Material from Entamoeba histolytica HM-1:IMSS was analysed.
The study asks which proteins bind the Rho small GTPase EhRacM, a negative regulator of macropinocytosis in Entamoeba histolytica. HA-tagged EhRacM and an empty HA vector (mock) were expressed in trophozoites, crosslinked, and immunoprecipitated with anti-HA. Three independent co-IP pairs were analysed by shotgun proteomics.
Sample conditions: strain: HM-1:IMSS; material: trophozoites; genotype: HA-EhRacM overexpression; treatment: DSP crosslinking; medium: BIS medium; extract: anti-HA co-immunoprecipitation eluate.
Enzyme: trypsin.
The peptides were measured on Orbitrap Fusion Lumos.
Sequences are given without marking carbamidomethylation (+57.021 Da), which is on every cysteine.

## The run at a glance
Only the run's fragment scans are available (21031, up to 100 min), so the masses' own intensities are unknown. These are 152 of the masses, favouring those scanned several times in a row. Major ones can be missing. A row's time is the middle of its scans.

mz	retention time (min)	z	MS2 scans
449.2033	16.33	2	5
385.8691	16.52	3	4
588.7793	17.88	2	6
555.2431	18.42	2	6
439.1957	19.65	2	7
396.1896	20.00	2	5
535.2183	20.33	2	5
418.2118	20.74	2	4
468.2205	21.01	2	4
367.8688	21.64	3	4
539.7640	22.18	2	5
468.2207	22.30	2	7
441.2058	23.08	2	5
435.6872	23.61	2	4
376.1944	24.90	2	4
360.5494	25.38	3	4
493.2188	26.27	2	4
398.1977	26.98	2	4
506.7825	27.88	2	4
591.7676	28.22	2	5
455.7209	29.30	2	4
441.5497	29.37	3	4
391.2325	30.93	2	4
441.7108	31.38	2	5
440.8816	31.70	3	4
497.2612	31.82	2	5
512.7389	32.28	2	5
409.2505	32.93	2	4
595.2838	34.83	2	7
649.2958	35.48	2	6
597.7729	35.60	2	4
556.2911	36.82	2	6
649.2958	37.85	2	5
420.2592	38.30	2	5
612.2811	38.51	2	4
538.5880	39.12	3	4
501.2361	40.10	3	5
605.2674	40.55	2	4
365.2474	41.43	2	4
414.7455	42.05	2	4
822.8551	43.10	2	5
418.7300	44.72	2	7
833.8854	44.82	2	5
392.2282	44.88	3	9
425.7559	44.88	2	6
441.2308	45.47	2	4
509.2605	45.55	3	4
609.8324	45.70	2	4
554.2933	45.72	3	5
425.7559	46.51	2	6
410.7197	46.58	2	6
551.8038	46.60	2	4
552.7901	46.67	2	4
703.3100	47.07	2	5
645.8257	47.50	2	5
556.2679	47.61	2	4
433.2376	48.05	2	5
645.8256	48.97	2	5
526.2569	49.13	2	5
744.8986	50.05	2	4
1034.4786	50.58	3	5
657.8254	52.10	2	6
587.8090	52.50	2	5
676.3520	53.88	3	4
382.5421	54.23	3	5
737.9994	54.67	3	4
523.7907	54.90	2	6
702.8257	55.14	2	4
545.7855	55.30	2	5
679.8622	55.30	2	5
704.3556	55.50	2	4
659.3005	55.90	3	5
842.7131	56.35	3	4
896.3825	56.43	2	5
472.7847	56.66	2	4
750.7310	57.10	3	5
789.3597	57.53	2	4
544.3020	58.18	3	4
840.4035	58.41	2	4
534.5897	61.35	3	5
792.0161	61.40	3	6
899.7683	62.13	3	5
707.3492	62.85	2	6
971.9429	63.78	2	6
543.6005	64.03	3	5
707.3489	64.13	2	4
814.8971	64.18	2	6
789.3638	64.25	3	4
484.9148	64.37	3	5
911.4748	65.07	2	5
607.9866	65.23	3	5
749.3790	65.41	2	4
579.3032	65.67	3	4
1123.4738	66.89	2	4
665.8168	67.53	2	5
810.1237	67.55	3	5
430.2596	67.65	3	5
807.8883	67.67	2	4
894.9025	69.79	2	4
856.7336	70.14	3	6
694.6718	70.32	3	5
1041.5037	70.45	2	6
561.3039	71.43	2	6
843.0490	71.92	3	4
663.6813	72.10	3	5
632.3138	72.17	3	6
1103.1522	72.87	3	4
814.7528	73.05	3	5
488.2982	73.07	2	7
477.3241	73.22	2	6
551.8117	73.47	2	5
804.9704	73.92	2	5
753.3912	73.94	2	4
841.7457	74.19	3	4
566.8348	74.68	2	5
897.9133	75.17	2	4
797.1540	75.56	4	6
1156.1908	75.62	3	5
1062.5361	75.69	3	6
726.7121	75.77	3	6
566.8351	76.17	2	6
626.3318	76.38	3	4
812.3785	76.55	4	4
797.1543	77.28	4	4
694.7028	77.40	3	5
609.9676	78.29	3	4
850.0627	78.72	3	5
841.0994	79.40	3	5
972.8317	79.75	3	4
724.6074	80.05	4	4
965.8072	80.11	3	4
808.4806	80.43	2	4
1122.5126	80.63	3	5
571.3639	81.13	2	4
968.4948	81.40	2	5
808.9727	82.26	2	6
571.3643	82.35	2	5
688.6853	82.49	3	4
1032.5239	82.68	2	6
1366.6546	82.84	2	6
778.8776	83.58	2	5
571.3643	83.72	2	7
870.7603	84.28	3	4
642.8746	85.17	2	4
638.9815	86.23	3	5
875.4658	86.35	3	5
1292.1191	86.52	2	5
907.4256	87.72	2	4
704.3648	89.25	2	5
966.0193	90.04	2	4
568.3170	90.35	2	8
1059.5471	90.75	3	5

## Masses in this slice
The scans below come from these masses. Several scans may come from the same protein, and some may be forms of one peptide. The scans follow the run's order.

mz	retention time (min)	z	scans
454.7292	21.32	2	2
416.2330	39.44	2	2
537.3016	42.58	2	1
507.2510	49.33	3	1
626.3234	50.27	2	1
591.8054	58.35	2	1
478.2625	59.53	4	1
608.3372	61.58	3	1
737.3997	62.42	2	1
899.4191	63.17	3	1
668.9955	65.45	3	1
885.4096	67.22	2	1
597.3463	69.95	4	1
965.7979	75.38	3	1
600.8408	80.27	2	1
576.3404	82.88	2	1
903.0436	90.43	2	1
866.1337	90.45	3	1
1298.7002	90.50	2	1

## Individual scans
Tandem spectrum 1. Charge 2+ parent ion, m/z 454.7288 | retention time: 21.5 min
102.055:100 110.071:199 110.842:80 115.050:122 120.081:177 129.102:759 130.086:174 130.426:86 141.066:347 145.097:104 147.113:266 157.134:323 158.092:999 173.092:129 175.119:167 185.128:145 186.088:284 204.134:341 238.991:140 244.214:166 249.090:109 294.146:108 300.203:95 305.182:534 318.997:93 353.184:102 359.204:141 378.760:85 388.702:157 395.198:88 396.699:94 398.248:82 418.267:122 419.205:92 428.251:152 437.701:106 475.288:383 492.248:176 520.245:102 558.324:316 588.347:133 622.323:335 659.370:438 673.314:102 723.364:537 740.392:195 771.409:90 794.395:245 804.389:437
Interpretation: NATM[+15.9949]GITGK [99%]
From: adenylyl-sulfate kinase (EHI_179080, C4LUW9)
Interpreted peaks:
129.102,y1-H2O
130.086,y1-NH3
145.097,int AT-CO
147.113,y1
158.092,a2
173.092,int AT
186.088,b2
204.134,y2
249.090,int TM[+15.9949]
305.182,y3
353.184,y7-H2O²⁺
388.702,y8-H2O²⁺
418.267,y4
475.288,y5
558.324,y6-CH4SO
622.323,y6
659.370,y7-CH4SO

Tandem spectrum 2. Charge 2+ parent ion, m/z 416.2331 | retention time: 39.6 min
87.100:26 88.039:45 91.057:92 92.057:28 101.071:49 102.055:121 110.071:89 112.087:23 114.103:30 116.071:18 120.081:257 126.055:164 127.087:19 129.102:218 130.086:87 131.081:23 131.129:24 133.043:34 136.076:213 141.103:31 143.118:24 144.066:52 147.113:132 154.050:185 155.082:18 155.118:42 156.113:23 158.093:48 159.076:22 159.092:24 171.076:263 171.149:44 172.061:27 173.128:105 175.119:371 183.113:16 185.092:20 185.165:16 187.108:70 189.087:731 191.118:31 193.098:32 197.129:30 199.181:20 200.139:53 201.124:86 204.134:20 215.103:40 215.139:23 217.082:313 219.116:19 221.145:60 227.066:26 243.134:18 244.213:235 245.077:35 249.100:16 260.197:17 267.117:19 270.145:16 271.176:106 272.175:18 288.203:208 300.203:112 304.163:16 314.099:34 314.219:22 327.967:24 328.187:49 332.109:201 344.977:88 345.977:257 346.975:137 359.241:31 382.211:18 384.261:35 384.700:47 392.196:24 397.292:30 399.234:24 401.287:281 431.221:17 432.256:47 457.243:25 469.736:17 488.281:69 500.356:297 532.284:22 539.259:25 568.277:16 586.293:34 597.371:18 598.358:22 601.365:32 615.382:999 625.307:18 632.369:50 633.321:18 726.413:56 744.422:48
Interpretation: SEDVILR [99%]
From: adenylyl-sulfate kinase (EHI_179080, C4LUW9)
Interpreted peaks:
88.039,D immonium
102.055,E immonium
112.087,R-NH3 immonium
158.093,y1-NH3
175.119,y1
187.108,int DV-CO
189.087,a2
215.103,int DV
217.082,b2
227.066,int ED-H2O
245.077,int ED
271.176,y2-NH3
288.203,y2
314.099,b3-H2O
328.187,int DVI
332.109,b3
384.261,y3-NH3
401.287,y3
500.356,y4
597.371,y5-H2O
598.358,y5-NH3
615.382,y5
726.413,y6-H2O
744.422,y6

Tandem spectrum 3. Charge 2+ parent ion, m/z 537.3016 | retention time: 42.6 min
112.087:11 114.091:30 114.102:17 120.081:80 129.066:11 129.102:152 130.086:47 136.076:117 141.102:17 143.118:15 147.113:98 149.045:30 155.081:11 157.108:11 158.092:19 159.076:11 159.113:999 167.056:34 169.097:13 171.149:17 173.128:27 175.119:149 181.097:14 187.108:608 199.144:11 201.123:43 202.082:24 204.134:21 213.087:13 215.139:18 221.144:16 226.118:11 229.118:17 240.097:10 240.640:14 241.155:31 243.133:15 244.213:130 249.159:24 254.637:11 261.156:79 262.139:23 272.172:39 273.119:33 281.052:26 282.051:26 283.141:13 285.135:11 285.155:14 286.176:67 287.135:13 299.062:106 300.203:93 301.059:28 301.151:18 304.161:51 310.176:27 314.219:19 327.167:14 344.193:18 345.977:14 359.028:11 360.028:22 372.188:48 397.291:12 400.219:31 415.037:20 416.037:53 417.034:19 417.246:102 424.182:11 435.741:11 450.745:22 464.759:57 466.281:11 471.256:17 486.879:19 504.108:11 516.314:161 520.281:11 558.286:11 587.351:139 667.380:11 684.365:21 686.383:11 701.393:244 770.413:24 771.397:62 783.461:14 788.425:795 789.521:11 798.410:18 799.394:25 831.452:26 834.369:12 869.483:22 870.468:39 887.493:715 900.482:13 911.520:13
Interpretation: SVVSNAVIER [99%]
From: adenylyl-sulfate kinase (EHI_179080, C4LUW9)
Interpreted peaks:
112.087,R-NH3 immonium
157.108,y1-H2O
158.092,y1-NH3
159.113,a2
169.097,b2-H2O
171.149,int VV-CO
175.119,y1
187.108,b2
199.144,int VV
202.082,int SN
215.139,int IE-CO
243.133,int IE
273.119,int SNA
283.141,int VSN-H2O
285.155,int NAV
286.176,b3
287.135,y2-NH3
301.151,int VSN
304.161,y2
372.188,int VSNA
400.219,y3-NH3
417.246,y3
435.741,y8-NH3²⁺
516.314,y4
558.286,b6
587.351,y5
684.365,y6-NH3
701.393,y6
770.413,y7-H2O
771.397,y7-NH3
788.425,y7
869.483,y8-H2O
870.468,y8-NH3
887.493,y8

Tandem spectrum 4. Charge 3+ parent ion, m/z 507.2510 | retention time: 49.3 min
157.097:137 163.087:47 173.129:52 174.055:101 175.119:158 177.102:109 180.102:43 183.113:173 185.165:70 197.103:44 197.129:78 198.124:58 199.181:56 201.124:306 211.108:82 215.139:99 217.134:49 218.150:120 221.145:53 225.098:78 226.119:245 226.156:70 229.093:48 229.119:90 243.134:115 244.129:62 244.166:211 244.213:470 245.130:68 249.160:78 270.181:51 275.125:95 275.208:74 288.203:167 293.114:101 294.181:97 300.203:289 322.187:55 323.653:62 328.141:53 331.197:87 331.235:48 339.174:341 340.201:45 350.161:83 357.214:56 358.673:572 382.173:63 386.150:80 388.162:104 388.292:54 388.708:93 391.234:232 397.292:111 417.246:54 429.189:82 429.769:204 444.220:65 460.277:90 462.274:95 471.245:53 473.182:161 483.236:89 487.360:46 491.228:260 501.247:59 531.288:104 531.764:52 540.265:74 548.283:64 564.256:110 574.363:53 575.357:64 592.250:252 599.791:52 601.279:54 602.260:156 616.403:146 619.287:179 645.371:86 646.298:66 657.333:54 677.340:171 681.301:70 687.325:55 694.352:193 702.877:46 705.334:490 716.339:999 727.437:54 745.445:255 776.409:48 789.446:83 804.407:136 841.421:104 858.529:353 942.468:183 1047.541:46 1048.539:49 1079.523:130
Interpretation: GFSHYLVPQCSPK [99%]
From: adenylyl-sulfate kinase (EHI_179080, C4LUW9)
Interpreted peaks:
157.097,y3-H2O²⁺
177.102,a2
226.156,y2-H2O
244.166,y2
331.197,y3
350.161,y6-NH3²⁺
358.673,y6²⁺
386.150,int PQC
388.162,int SHY
429.189,b4
473.182,int PQCS
491.228,y4
501.247,prec-H2O³⁺
564.256,a5
592.250,b5
601.279,y5-H2O
602.260,y5-NH3
619.287,y5
677.340,a6
687.325,b12²⁺
705.334,b6
716.339,y6
776.409,a7
804.407,b7
Probable co-eluting peptide: GVLEEVIKK [z=2] - b3 270.181, y2 275.208, y3 388.292, y4 487.360, y5 616.403, y6 745.445, y7 858.529

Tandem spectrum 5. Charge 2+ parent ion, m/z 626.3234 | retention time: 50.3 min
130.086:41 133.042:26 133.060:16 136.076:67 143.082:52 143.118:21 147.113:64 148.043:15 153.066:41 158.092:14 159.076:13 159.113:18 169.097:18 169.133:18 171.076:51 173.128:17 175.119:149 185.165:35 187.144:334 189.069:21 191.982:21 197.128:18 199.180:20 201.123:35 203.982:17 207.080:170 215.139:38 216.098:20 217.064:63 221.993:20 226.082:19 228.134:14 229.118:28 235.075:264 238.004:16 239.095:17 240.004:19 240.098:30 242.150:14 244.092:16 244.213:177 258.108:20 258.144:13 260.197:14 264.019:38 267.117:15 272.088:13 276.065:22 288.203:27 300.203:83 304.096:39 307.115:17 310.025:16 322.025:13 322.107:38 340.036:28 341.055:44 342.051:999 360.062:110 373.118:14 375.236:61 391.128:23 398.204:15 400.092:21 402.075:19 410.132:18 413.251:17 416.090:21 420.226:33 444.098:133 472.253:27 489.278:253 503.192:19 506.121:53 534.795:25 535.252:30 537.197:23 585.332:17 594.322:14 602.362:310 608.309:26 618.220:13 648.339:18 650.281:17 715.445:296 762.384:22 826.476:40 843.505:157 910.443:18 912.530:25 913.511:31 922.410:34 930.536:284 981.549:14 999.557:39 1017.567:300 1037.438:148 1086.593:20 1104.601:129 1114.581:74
Interpretation: M[+15.9949]SSSQLINSIR [99%]
From: adenylyl-sulfate kinase (EHI_179080, C4LUW9)
Interpreted peaks:
158.092,y1-NH3
171.076,b2-CH4SO
173.128,int SI-CO
175.119,y1
201.123,int SI
207.080,a2
216.098,int SQ
217.064,b2-H2O
228.134,int IN
235.075,b2
242.150,int QL
258.108,b3-CH4SO
288.203,y2
304.096,b3-H2O
322.107,b3
375.236,y3
391.128,b4-H2O
413.251,y7-H2O²⁺
472.253,y4-NH3
489.278,y4
537.197,b5
585.332,y5-NH3
594.322,prec-CH4SO²⁺
602.362,y5
650.281,b6
715.445,y6
826.476,y7-NH3
843.505,y7
912.530,y8-H2O
913.511,y8-NH3
930.536,y8
999.557,y9-H2O
1017.567,y9
1086.593,y10-H2O
1104.601,y10

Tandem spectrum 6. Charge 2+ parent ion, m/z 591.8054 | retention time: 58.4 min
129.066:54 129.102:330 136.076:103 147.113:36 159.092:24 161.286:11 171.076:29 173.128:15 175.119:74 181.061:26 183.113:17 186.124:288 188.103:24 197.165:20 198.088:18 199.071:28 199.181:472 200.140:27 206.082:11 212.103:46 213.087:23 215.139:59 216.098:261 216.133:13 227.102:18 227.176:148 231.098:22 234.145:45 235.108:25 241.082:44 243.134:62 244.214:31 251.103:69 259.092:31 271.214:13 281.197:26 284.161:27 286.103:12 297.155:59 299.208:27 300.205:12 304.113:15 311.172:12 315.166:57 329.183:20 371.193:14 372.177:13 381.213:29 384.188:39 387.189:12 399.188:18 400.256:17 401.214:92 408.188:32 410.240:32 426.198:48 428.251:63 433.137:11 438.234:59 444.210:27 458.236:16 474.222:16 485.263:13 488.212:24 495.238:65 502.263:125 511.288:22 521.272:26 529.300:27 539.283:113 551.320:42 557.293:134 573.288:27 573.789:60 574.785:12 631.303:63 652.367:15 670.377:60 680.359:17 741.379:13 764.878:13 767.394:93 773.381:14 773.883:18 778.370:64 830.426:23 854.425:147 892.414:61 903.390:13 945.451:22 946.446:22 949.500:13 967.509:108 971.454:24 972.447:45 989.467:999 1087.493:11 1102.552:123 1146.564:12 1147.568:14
Interpretation: TNLSSELGFSK [99%]
From: adenylyl-sulfate kinase (EHI_179080, C4LUW9)
Interpreted peaks:
129.102,y1-H2O
147.113,y1
188.103,a2
198.088,b2-H2O
199.071,b2-NH3
216.098,b2
216.133,y2-H2O
234.145,y2
311.172,b3-H2O
329.183,b3
381.213,y3
399.188,b4-NH3
438.234,y4
551.320,y5
680.359,y6
767.394,y7
854.425,y8
949.500,y9-H2O
967.509,y9
Probable co-eluting peptide: ILEEGKIPNFETPER [z=3] - y1 175.119, b2 227.176, y3 401.214, b4 485.263, y4 502.263, y5 631.303, b6 670.377, y6 778.370, y7 892.414, y8 989.467, y9 1102.552

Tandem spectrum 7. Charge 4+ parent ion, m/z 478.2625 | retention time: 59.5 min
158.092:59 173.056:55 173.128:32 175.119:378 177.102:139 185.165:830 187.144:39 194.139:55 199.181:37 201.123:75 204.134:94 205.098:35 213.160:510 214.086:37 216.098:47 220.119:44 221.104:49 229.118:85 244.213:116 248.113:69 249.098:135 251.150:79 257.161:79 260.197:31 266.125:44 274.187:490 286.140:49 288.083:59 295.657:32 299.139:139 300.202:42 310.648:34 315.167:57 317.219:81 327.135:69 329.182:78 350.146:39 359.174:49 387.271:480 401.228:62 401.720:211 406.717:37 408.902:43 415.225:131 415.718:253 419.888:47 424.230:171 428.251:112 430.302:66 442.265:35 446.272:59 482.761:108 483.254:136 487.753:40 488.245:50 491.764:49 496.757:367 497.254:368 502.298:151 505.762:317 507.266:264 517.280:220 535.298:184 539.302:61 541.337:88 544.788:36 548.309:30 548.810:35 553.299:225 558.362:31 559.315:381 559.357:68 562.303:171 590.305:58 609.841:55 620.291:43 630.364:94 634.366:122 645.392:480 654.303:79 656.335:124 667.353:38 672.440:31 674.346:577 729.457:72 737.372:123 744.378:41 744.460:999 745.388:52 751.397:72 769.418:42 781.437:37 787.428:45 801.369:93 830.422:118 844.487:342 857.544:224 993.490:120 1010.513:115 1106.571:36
Interpretation: QHTNRPIYLLDGDIVR [99%]
From: adenylyl-sulfate kinase (EHI_179080, C4LUW9)
Interpreted peaks:
158.092,y1-NH3
173.056,int DG
175.119,y1
194.139,y3²⁺
201.123,int LD-CO
216.098,int TN
229.118,int LD
248.113,b2-H2O
249.098,b2-NH3
257.161,y2-NH3
266.125,b2
274.187,y2
286.140,int LDG
288.083,int DGD
310.648,b5-NH3²⁺
350.146,b3-NH3
359.174,b6-NH3²⁺
387.271,y3
415.225,b7-H2O²⁺
415.718,b7-NH3²⁺
424.230,b7²⁺
496.757,b8-H2O²⁺
497.254,b8-NH3²⁺
502.298,y4
505.762,b8²⁺
553.299,b9-H2O²⁺
559.315,y5
562.303,b9²⁺
609.841,b10-H2O²⁺
620.291,b5-NH3
656.335,y6-H2O
667.353,b11-H2O²⁺
674.346,y6
769.418,y7-H2O
787.428,y7
830.422,b7-NH3
993.490,b8-NH3
1010.513,b8
1106.571,b9-NH3
Probable co-eluting peptide: VLVSQLIGK [z=2] - y2 204.134, b2 213.160, y3 317.219, y4 430.302, y5 558.362, y6 645.392, y7 744.460, y8 857.544

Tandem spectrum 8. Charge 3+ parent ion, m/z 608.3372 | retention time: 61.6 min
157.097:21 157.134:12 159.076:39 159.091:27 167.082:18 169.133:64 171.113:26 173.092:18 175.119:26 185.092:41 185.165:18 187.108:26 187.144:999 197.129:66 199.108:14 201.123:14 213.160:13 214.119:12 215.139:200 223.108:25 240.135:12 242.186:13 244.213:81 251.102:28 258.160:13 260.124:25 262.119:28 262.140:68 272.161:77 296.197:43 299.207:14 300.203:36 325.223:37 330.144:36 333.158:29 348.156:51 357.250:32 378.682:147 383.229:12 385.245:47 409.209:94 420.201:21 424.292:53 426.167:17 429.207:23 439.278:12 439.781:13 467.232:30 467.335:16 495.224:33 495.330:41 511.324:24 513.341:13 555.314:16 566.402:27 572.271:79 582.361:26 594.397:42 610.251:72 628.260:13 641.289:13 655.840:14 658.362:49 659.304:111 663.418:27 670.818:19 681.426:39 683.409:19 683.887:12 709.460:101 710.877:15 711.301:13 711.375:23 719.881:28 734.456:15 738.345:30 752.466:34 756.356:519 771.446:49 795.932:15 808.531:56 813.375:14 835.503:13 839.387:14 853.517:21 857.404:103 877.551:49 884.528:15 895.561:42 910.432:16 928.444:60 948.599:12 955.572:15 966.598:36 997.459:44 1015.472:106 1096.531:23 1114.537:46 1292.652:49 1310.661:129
Interpretation: TIGIKPVVSATPSYFDK [99%]
From: adenylyl-sulfate kinase (EHI_179080, C4LUW9)
Interpreted peaks:
157.097,int PS-CO
159.076,int SA
167.082,int PS-H2O
171.113,int IG
173.092,int AT
185.092,int PS
187.108,int VS
187.144,a2
197.129,b2-H2O
199.108,int TP
215.139,b2
223.108,int SY-CO
242.186,int IK
251.102,int SY
260.124,int SAT
262.140,y2
272.161,b3
296.197,int PVV
299.207,int GIK
325.223,int KPV
330.144,int PSY-H2O
348.156,int PSY
357.250,a4
378.682,y6²⁺
383.229,int PVVS
385.245,b4
409.209,y3
420.201,y7-H2O²⁺
424.292,int KPVV
426.167,int YFD
429.207,y7²⁺
439.278,b9-H2O²⁺
439.781,b9-H2O²⁺ isotope
495.224,int PSYF
495.330,b5-H2O
513.341,b5
555.314,int PVVSAT
572.271,y4
610.251,int PSYFD
641.289,y5-H2O
655.840,y12²⁺
659.304,y5
709.460,b7
710.877,y13-H2O²⁺
711.375,y13-NH3²⁺
719.881,y13²⁺
738.345,y6-H2O
756.356,y6
795.932,y15-H2O²⁺
808.531,b8
839.387,y7-H2O
857.404,y7
877.551,b9-H2O
895.561,b9
910.432,y8-H2O
928.444,y8
966.598,b10
997.459,y9-H2O
1015.472,y9
1096.531,y10-H2O
1114.537,y10
1292.652,y12-H2O
1310.661,y12

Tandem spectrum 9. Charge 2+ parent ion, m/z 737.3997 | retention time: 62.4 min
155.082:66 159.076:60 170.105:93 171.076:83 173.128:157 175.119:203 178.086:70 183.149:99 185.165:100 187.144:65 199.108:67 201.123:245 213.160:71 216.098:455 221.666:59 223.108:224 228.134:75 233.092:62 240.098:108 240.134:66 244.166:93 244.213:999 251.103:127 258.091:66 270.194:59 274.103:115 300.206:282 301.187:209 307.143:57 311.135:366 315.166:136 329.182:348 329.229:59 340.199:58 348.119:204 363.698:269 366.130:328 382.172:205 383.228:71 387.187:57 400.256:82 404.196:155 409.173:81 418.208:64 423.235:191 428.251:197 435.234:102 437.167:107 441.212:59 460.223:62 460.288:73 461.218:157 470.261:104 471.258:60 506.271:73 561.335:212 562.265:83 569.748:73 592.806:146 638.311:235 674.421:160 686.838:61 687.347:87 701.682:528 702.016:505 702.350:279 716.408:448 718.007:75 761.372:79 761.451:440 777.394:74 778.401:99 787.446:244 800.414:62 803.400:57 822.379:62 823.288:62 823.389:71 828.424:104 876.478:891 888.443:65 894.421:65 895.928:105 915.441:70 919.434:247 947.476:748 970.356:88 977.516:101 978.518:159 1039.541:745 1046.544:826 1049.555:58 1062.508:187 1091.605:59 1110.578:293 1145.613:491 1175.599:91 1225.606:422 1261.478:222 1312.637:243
Interpretation: SGAIVVCAPIAPYR [99%]
From: adenylyl-sulfate kinase (EHI_179080, C4LUW9)
Interpreted peaks:
175.119,y1
216.098,b3
301.187,a4
329.182,b4
400.256,a5
418.208,y3-NH3
428.251,b5
435.234,y3
506.271,y4
687.347,b7
716.408,y6
787.446,y7
947.476,y8
1046.544,y9
1145.613,y10
Probable co-eluting peptide: YSDAYDSLTTAIR [z=2] - b2 251.103, b3 366.130, b4 437.167, y4 460.288, y5 561.335, y6 674.421, y7 761.451, y8 876.478, y9 1039.541, y10 1110.578, y11 1225.606, y12 1312.637

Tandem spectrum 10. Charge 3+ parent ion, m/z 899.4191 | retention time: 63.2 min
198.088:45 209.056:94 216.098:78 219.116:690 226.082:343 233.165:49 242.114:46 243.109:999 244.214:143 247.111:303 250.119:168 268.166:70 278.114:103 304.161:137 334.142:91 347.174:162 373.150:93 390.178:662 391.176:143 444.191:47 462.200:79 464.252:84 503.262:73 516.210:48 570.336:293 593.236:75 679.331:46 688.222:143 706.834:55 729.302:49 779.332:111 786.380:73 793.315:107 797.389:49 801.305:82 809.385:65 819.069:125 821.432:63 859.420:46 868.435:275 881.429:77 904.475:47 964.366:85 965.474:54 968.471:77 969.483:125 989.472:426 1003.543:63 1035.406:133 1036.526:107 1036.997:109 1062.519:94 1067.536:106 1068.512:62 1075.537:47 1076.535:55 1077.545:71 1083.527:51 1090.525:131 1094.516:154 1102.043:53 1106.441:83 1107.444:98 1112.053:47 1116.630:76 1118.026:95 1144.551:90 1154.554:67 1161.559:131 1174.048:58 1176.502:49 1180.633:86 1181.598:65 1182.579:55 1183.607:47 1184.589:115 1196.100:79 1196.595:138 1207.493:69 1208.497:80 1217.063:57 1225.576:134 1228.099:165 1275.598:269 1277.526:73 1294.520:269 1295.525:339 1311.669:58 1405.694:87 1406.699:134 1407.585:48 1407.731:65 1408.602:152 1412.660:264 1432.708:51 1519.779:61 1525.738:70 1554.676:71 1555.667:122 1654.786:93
Interpretation: M[+15.9949]VSQYGNFVEIHNATPISVCEER [99%]
From: adenylyl-sulfate kinase (EHI_179080, C4LUW9)
Interpreted peaks:
219.116,a2
247.111,b2
304.161,y2
334.142,b3
390.178,y6²⁺
444.191,b4-H2O
462.200,b4
593.236,y4
706.834,y12²⁺
779.332,y6
868.435,y15-H2O²⁺
989.472,y8
1090.525,y9
1118.026,y19²⁺
1161.559,y10
1217.063,y21-NH3²⁺
1225.576,y21²⁺
1275.598,y11
1412.660,y12
1525.738,y13
1654.786,y14
Probable co-eluting peptide: NQPAVGCEDFTAQVIVM[+15.9949]NHPGQIR [z=3] - b2 243.109, y5 570.336, y7 821.432, y8 968.471, y9 1067.536, y10 1180.633

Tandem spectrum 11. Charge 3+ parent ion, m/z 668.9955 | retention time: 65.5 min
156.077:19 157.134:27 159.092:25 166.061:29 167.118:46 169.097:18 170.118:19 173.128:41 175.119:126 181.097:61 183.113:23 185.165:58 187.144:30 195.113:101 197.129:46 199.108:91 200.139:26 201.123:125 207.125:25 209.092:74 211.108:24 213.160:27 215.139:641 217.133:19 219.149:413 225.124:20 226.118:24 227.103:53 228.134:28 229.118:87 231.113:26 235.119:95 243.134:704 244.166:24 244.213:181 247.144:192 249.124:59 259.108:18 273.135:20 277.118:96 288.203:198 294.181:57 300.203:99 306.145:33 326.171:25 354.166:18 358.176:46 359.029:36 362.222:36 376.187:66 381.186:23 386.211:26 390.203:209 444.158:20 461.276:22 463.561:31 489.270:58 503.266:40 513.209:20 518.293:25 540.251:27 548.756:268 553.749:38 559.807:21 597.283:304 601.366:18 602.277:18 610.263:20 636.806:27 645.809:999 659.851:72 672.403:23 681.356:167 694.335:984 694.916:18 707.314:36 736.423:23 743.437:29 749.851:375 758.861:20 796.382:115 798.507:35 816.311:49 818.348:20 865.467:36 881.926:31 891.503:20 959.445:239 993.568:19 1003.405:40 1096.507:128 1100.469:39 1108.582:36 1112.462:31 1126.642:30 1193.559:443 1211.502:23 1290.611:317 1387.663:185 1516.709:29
Interpretation: LEFVEPPPHYDYTELR [99%]
From: adenylyl-sulfate kinase (EHI_179080, C4LUW9)
Interpreted peaks:
167.118,int PP-CO
175.119,y1
195.113,int PP
199.108,int EP-CO
201.123,int VE-CO
207.125,int PH-CO
209.092,int EP-H2O
211.108,int VE-H2O
215.139,a2
219.149,int FV-CO
225.124,b2-H2O
227.103,int EP
229.118,int VE
235.119,int PH
243.134,b2
247.144,int FV
249.124,int EF-CO
259.108,int EF-H2O
277.118,int EF
288.203,y2
326.171,int VEP
358.176,int EFV-H2O
376.187,int EFV
390.203,b3
461.276,a4
489.270,b4
513.209,int PHYD
518.293,y4
548.756,y8²⁺
597.283,y9²⁺
610.263,int PPHYD
636.806,y10-H2O²⁺
645.809,y10²⁺
681.356,y5
694.335,y11²⁺
707.314,int PPPHYD
749.851,y12-H2O²⁺
758.861,y12²⁺
796.382,y6
881.926,y14²⁺
959.445,y7
1096.507,y8
1193.559,y9
1290.611,y10
1387.663,y11
1516.709,y12

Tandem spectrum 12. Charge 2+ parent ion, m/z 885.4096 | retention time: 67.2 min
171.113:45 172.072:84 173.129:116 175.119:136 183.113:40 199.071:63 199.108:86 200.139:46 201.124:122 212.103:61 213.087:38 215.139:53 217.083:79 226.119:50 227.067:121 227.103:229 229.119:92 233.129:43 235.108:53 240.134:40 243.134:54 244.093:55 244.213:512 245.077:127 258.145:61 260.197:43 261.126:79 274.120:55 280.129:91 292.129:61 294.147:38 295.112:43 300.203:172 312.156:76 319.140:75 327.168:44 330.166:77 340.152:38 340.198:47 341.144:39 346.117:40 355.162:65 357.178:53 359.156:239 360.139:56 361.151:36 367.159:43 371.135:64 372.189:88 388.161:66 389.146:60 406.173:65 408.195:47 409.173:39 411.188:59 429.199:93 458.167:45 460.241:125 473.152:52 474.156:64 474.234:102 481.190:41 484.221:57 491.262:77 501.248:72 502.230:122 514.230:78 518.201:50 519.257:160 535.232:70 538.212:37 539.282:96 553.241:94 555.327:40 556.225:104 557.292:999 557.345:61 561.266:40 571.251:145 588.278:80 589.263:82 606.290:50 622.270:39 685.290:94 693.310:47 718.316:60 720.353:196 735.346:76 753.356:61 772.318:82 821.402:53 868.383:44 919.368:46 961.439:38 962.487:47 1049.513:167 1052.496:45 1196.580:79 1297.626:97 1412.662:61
Interpretation: EDLDTFSEIYPPTDK [99%]
From: adenylyl-sulfate kinase (EHI_179080, C4LUW9)
Interpreted peaks:
217.083,a2
227.067,b2-H2O
245.077,b2
330.166,a3
340.152,b3-H2O
411.188,int PPTD
460.241,y4
539.282,y5-H2O
556.225,b5-H2O
557.292,y5
720.353,y6
919.368,b8-H2O
962.487,y8
1049.513,y9
1196.580,y10
1297.626,y11
1412.662,y12

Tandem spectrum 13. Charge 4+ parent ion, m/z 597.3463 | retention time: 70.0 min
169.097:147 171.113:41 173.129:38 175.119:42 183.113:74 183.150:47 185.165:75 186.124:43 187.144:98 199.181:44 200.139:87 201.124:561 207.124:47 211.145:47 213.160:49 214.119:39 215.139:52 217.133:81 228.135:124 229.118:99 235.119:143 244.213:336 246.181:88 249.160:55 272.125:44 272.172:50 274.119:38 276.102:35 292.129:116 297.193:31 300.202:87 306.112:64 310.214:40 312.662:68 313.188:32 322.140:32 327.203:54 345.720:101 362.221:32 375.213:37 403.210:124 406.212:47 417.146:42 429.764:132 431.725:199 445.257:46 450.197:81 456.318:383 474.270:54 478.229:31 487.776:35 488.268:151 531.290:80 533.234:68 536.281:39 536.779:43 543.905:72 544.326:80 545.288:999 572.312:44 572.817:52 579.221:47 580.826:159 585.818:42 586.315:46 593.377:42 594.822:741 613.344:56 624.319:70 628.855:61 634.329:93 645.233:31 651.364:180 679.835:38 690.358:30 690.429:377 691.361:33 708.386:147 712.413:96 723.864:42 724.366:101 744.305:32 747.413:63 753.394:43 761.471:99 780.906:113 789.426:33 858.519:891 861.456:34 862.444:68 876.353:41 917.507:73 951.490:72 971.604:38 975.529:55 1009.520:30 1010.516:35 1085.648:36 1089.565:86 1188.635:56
Interpretation: DGVKPHIDINVLNIPAPHPLVK [99%]
From: adenylyl-sulfate kinase (EHI_179080, C4LUW9)
Interpreted peaks:
169.097,int PA
183.150,int IP-CO
185.165,int VL-CO
186.124,int NV-CO
200.139,int IN-CO
201.124,int ID-CO
207.124,int PH-CO
211.145,int IP
213.160,int VL
214.119,int NV
228.135,int IN
229.118,int ID
235.119,int PH
246.181,y2
272.125,b3
297.193,y5²⁺
310.214,int PLV
327.203,int INV
345.720,y6²⁺
403.210,int PAPH
429.764,y8²⁺
431.725,b8²⁺
445.257,int PHPL
456.318,y4
488.268,b9²⁺
536.281,b10-H2O²⁺
536.779,b10-NH3²⁺
544.326,int PHPLV
545.288,b10²⁺
585.818,b11-H2O²⁺
586.315,b11-NH3²⁺
593.377,y5
594.822,b11²⁺
613.344,int PAPHPL
634.329,b6
651.364,b12²⁺
690.358,int PHIDIN
690.429,y6
708.386,b13²⁺
747.413,b7
761.471,y7
858.519,y8
862.444,b8
971.604,y9
975.529,b9
1085.648,y10
1089.565,b10
1188.635,b11

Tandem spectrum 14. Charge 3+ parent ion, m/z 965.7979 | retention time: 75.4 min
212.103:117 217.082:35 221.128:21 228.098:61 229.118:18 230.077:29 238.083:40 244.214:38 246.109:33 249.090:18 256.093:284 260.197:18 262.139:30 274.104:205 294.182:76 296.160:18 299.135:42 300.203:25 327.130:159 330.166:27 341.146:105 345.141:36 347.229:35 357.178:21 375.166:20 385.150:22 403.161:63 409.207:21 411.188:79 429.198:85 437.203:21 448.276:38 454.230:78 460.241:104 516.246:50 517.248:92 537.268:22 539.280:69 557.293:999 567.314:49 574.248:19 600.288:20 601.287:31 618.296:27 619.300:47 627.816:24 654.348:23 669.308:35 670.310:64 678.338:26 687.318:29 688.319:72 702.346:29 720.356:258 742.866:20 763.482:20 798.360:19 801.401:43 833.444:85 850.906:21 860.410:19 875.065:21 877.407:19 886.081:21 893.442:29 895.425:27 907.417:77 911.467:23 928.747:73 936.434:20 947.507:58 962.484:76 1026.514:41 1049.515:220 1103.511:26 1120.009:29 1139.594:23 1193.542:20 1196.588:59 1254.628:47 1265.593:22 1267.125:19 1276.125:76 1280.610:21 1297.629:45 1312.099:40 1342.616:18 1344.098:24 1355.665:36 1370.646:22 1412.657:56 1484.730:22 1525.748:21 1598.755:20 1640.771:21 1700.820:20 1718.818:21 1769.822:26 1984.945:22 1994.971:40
Compared with scan 12, the neutral mass is about 1125.57 Da heavier. The peaks in common include scan 12's y4, y5, y6, y8, y9, y10, y11 and y12. Moved by the same mass: scan 12's b2 to 1370.646 (b13 here).
Interpretation: DGTAPNELLSKEDLDTFSEIYPPTDK [99%]
From: adenylyl-sulfate kinase (EHI_179080, C4LUW9)
Interpreted peaks:
212.103,int PN
217.082,int DT
229.118,int DL
246.109,a3
256.093,b3-H2O
262.139,y2
274.104,b3
296.160,int PPT
327.130,b4-H2O
330.166,int LDT
341.146,int PNE
345.141,b4
357.178,int NEL
411.188,int PPTD
454.230,int PNEL
460.241,y4
539.280,y5-H2O
557.293,y5
567.314,int PNELL
654.348,int PNELLS
702.346,y6-H2O
720.356,y6
798.360,b8
833.444,y7
893.442,b9-H2O
962.484,y8
1049.515,y9
1196.588,y10
1276.125,y22²⁺
1280.610,y11-NH3
1297.629,y11
1370.646,b13
1412.657,y12
1525.748,y13
1598.755,b15
1640.771,y14
1769.822,y15
1984.945,y17

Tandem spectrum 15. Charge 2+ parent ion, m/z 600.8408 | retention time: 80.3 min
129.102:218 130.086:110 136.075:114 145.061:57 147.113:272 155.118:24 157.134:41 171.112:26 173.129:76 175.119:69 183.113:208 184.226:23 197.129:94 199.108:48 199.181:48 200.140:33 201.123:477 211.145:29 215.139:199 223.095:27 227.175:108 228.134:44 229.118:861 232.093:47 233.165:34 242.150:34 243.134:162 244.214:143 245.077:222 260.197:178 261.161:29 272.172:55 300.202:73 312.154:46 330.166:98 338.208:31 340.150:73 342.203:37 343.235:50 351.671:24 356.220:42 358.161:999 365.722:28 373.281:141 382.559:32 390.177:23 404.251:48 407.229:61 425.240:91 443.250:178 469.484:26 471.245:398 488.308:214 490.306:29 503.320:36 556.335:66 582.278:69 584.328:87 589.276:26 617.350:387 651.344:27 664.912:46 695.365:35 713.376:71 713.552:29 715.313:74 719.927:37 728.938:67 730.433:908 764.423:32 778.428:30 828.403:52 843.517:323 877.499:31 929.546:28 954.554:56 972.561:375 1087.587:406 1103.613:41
Interpretation: LDEIIEDILK [99%]
From: PH domain-containing protein (EHI_012510, C4LTN8)
Interpreted peaks:
129.102,y1-H2O
130.086,y1-NH3
147.113,y1
199.181,int II-CO
201.123,a2
215.139,int EI-CO
227.175,int II
229.118,b2
243.134,int EI
245.077,int DE
260.197,y2
330.166,a3
338.208,int EII-H2O
340.150,b3-H2O
342.203,int DIL
356.220,int EII
358.161,b3
365.722,y6²⁺
373.281,y3
443.250,a4
471.245,b4
488.308,y4
556.335,a5
584.328,b5
617.350,y5
695.365,b6-H2O
713.376,b6
730.433,y6
828.403,b7
843.517,y7
954.554,y8-H2O
972.561,y8
1087.587,y9

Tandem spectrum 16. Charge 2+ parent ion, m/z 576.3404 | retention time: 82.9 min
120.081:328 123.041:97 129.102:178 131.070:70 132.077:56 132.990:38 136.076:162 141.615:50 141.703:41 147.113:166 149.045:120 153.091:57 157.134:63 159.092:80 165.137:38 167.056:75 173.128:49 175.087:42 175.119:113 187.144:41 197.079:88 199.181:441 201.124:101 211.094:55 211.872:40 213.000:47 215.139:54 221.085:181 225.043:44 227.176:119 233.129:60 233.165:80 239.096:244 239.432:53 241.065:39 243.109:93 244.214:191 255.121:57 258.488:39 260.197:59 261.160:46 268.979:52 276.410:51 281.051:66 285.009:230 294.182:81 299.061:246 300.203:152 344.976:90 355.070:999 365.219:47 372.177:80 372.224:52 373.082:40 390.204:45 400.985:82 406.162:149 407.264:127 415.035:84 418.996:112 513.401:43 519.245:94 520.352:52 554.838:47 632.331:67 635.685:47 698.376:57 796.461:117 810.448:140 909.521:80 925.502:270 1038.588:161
Interpretation: ILEEFILFK [99%]
From: PH domain-containing protein (EHI_012510, C4LTN8)
Interpreted peaks:
120.081,F immonium
129.102,y1-H2O
147.113,y1
199.181,a2
227.176,b2
294.182,y2
372.177,int LEE
390.204,int EFI
406.162,int EEF
407.264,y3
519.245,int LEEF
520.352,y4
632.331,b5
796.461,y6
925.502,y7
1038.588,y8

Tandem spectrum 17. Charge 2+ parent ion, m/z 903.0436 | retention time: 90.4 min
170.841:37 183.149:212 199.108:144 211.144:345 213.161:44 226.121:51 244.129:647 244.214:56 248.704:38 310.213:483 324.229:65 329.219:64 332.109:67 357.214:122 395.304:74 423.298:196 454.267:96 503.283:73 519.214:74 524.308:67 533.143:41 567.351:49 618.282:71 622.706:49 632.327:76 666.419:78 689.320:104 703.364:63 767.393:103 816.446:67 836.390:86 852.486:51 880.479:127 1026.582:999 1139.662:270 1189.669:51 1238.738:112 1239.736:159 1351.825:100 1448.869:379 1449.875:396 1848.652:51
Interpretation: SGVLPLVIPLLAEQDIK [99%]
From: PH domain-containing protein (EHI_012510, C4LTN8)
Interpreted peaks:
183.149,int LP-CO
211.144,int LP
213.161,int VL
226.121,b3-H2O
244.129,b3
310.213,int VLP
324.229,int LPL
329.219,a4
357.214,b4
423.298,int VLPL
454.267,b5
503.283,y4
524.308,int PLLAE
567.351,b6
632.327,y5
666.419,b7
703.364,y6
816.446,y7
1026.582,y9
1139.662,y10
1238.738,y11
1239.736,y11 isotope
1351.825,y12
1448.869,y13
1449.875,y13 isotope

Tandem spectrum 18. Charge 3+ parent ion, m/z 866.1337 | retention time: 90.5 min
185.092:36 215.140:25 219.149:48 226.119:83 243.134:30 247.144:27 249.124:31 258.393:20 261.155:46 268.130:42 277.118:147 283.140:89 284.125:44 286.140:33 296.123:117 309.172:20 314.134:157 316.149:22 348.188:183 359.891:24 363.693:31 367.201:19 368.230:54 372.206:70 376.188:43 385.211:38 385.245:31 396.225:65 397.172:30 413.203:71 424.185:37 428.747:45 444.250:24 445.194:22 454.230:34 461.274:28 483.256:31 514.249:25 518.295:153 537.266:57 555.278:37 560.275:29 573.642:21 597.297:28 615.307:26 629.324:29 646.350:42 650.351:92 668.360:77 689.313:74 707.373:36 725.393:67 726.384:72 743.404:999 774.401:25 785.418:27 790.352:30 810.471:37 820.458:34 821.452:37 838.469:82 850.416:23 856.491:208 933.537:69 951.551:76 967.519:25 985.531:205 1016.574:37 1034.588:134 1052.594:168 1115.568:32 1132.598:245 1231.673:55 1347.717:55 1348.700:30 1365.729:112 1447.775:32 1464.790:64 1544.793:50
Interpretation: GPEGTLLGLLTPSEVFELPQGISNK [99%]
From: adenylyl-sulfate kinase (EHI_179080, C4LUW9)
Interpreted peaks:
185.092,int PS
215.140,int TL
219.149,int VF-CO
226.119,int PQ
243.134,int EL
247.144,int VF
249.124,int FE-CO
261.155,y2
268.130,int TPS-H2O
277.118,int FE
283.140,int PQG
284.125,b3
286.140,int TPS
296.123,int PSE-H2O
314.134,int PSE
316.149,int SEV
348.188,y3
363.693,y7-NH3²⁺
372.206,y7²⁺
376.188,int EVF
385.245,int GTLL
396.225,int LPQG
413.203,int PSEV
424.185,b5-H2O
428.747,y8²⁺
444.250,y4-NH3
461.274,y4
483.256,int PQGIS
518.295,y5
537.266,b6-H2O
555.278,b6
560.275,int PSEVF
597.297,int PQGISN
629.324,y6-NH3
646.350,y6
650.351,b7-H2O
668.360,b7
689.313,int PSEVFE
707.373,b8-H2O
726.384,y7-NH3
743.404,y7
810.471,a9
820.458,b9-H2O
838.469,b9
856.491,y8
933.537,b10-H2O
951.551,b10
967.519,y9-H2O
985.531,y9
1034.588,b11-H2O
1052.594,b11
1115.568,y10-NH3
1132.598,y10
1231.673,y11
1347.717,b14-H2O
1365.729,b14
1464.790,b15
1544.793,y14

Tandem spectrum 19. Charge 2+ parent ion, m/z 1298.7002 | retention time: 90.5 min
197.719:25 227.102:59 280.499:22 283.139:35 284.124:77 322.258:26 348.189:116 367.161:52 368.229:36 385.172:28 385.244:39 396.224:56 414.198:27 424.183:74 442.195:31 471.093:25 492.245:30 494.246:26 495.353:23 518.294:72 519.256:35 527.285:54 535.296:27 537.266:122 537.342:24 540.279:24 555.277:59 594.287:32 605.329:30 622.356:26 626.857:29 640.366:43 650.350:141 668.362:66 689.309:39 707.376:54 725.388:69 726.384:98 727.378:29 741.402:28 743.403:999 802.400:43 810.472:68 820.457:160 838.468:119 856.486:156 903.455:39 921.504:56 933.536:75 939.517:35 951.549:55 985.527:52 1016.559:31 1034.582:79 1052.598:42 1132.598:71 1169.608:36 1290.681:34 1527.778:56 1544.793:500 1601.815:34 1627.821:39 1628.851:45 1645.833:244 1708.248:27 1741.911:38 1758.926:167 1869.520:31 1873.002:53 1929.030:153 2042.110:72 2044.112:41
The same neutral mass as scan 18, in a different charge state and at about the same time. Shared peaks include scan 18's b11, y3, y5, y7, y8, y9, y10 and y14.
Interpretation: GPEGTLLGLLTPSEVFELPQGISNK [98%]
From: adenylyl-sulfate kinase (EHI_179080, C4LUW9)
Interpreted peaks:
227.102,int PE
283.139,int PQG
284.124,b3
348.189,y3
385.172,int PEGT
385.244,int GTLL
396.224,int LPQG
414.198,a5
424.183,b5-H2O
442.195,b5
518.294,y5
527.285,a6
537.266,b6-H2O
555.277,b6
640.366,a7
650.350,b7-H2O
668.362,b7
689.309,int PSEVFE
707.376,b8-H2O
725.388,b8
726.384,y7-NH3
743.403,y7
810.472,a9
820.457,b9-H2O
838.468,b9
856.486,y8
933.536,b10-H2O
951.549,b10
985.527,y9
1034.582,b11-H2O
1052.598,b11
1132.598,y10
1527.778,y14-NH3
1544.793,y14
1627.821,y15-H2O
1645.833,y15
1741.911,y16-NH3
1758.926,y16
1929.030,y18
2042.110,y19

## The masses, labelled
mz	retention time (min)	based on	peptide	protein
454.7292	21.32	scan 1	NATM[+15.9949]GITGK	adenylyl-sulfate kinase (C4LUW9)
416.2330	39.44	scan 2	SEDVILR	adenylyl-sulfate kinase (C4LUW9)
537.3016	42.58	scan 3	SVVSNAVIER	adenylyl-sulfate kinase (C4LUW9)
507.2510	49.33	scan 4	GFSHYLVPQCSPK	adenylyl-sulfate kinase (C4LUW9)
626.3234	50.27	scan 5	M[+15.9949]SSSQLINSIR	adenylyl-sulfate kinase (C4LUW9)
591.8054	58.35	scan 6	TNLSSELGFSK	adenylyl-sulfate kinase (C4LUW9)
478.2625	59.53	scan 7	QHTNRPIYLLDGDIVR	adenylyl-sulfate kinase (C4LUW9)
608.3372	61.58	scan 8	TIGIKPVVSATPSYFDK	adenylyl-sulfate kinase (C4LUW9)
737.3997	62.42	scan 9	SGAIVVCAPIAPYR	adenylyl-sulfate kinase (C4LUW9)
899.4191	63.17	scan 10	M[+15.9949]VSQYGNFVEIHNATPISVCEER	adenylyl-sulfate kinase (C4LUW9)
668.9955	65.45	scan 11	LEFVEPPPHYDYTELR	adenylyl-sulfate kinase (C4LUW9)
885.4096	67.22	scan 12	EDLDTFSEIYPPTDK	adenylyl-sulfate kinase (C4LUW9)
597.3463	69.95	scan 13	DGVKPHIDINVLNIPAPHPLVK	adenylyl-sulfate kinase (C4LUW9)
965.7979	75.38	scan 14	DGTAPNELLSKEDLDTFSEIYPPTDK	adenylyl-sulfate kinase (C4LUW9)
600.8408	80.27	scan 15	LDEIIEDILK	PH domain-containing protein (C4LTN8)
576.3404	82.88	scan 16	ILEEFILFK	PH domain-containing protein (C4LTN8)
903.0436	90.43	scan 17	SGVLPLVIPLLAEQDIK	PH domain-containing protein (C4LTN8)
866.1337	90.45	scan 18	GPEGTLLGLLTPSEVFELPQGISNK	adenylyl-sulfate kinase (C4LUW9)
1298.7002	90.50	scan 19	GPEGTLLGLLTPSEVFELPQGISNK	adenylyl-sulfate kinase (C4LUW9)

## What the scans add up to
- Scans 1, 2, 3, 4, 5, 6, 7, 8, 9, 10, 11, 12, 13, 14, 18 and 19: 15 peptides of adenylyl-sulfate kinase (EHI_179080, C4LUW9). These scans cover residues 88-112, 115-139, 171-192, 213-219, 227-239, 247-300, 316-325, 328-354, 374-387 and 396-418 of its 477 residues.
- Scans 15, 16 and 17: 3 peptides of PH domain-containing protein (EHI_012510, C4LTN8). These scans cover residues 275-291 and 354-372 of its 811 residues.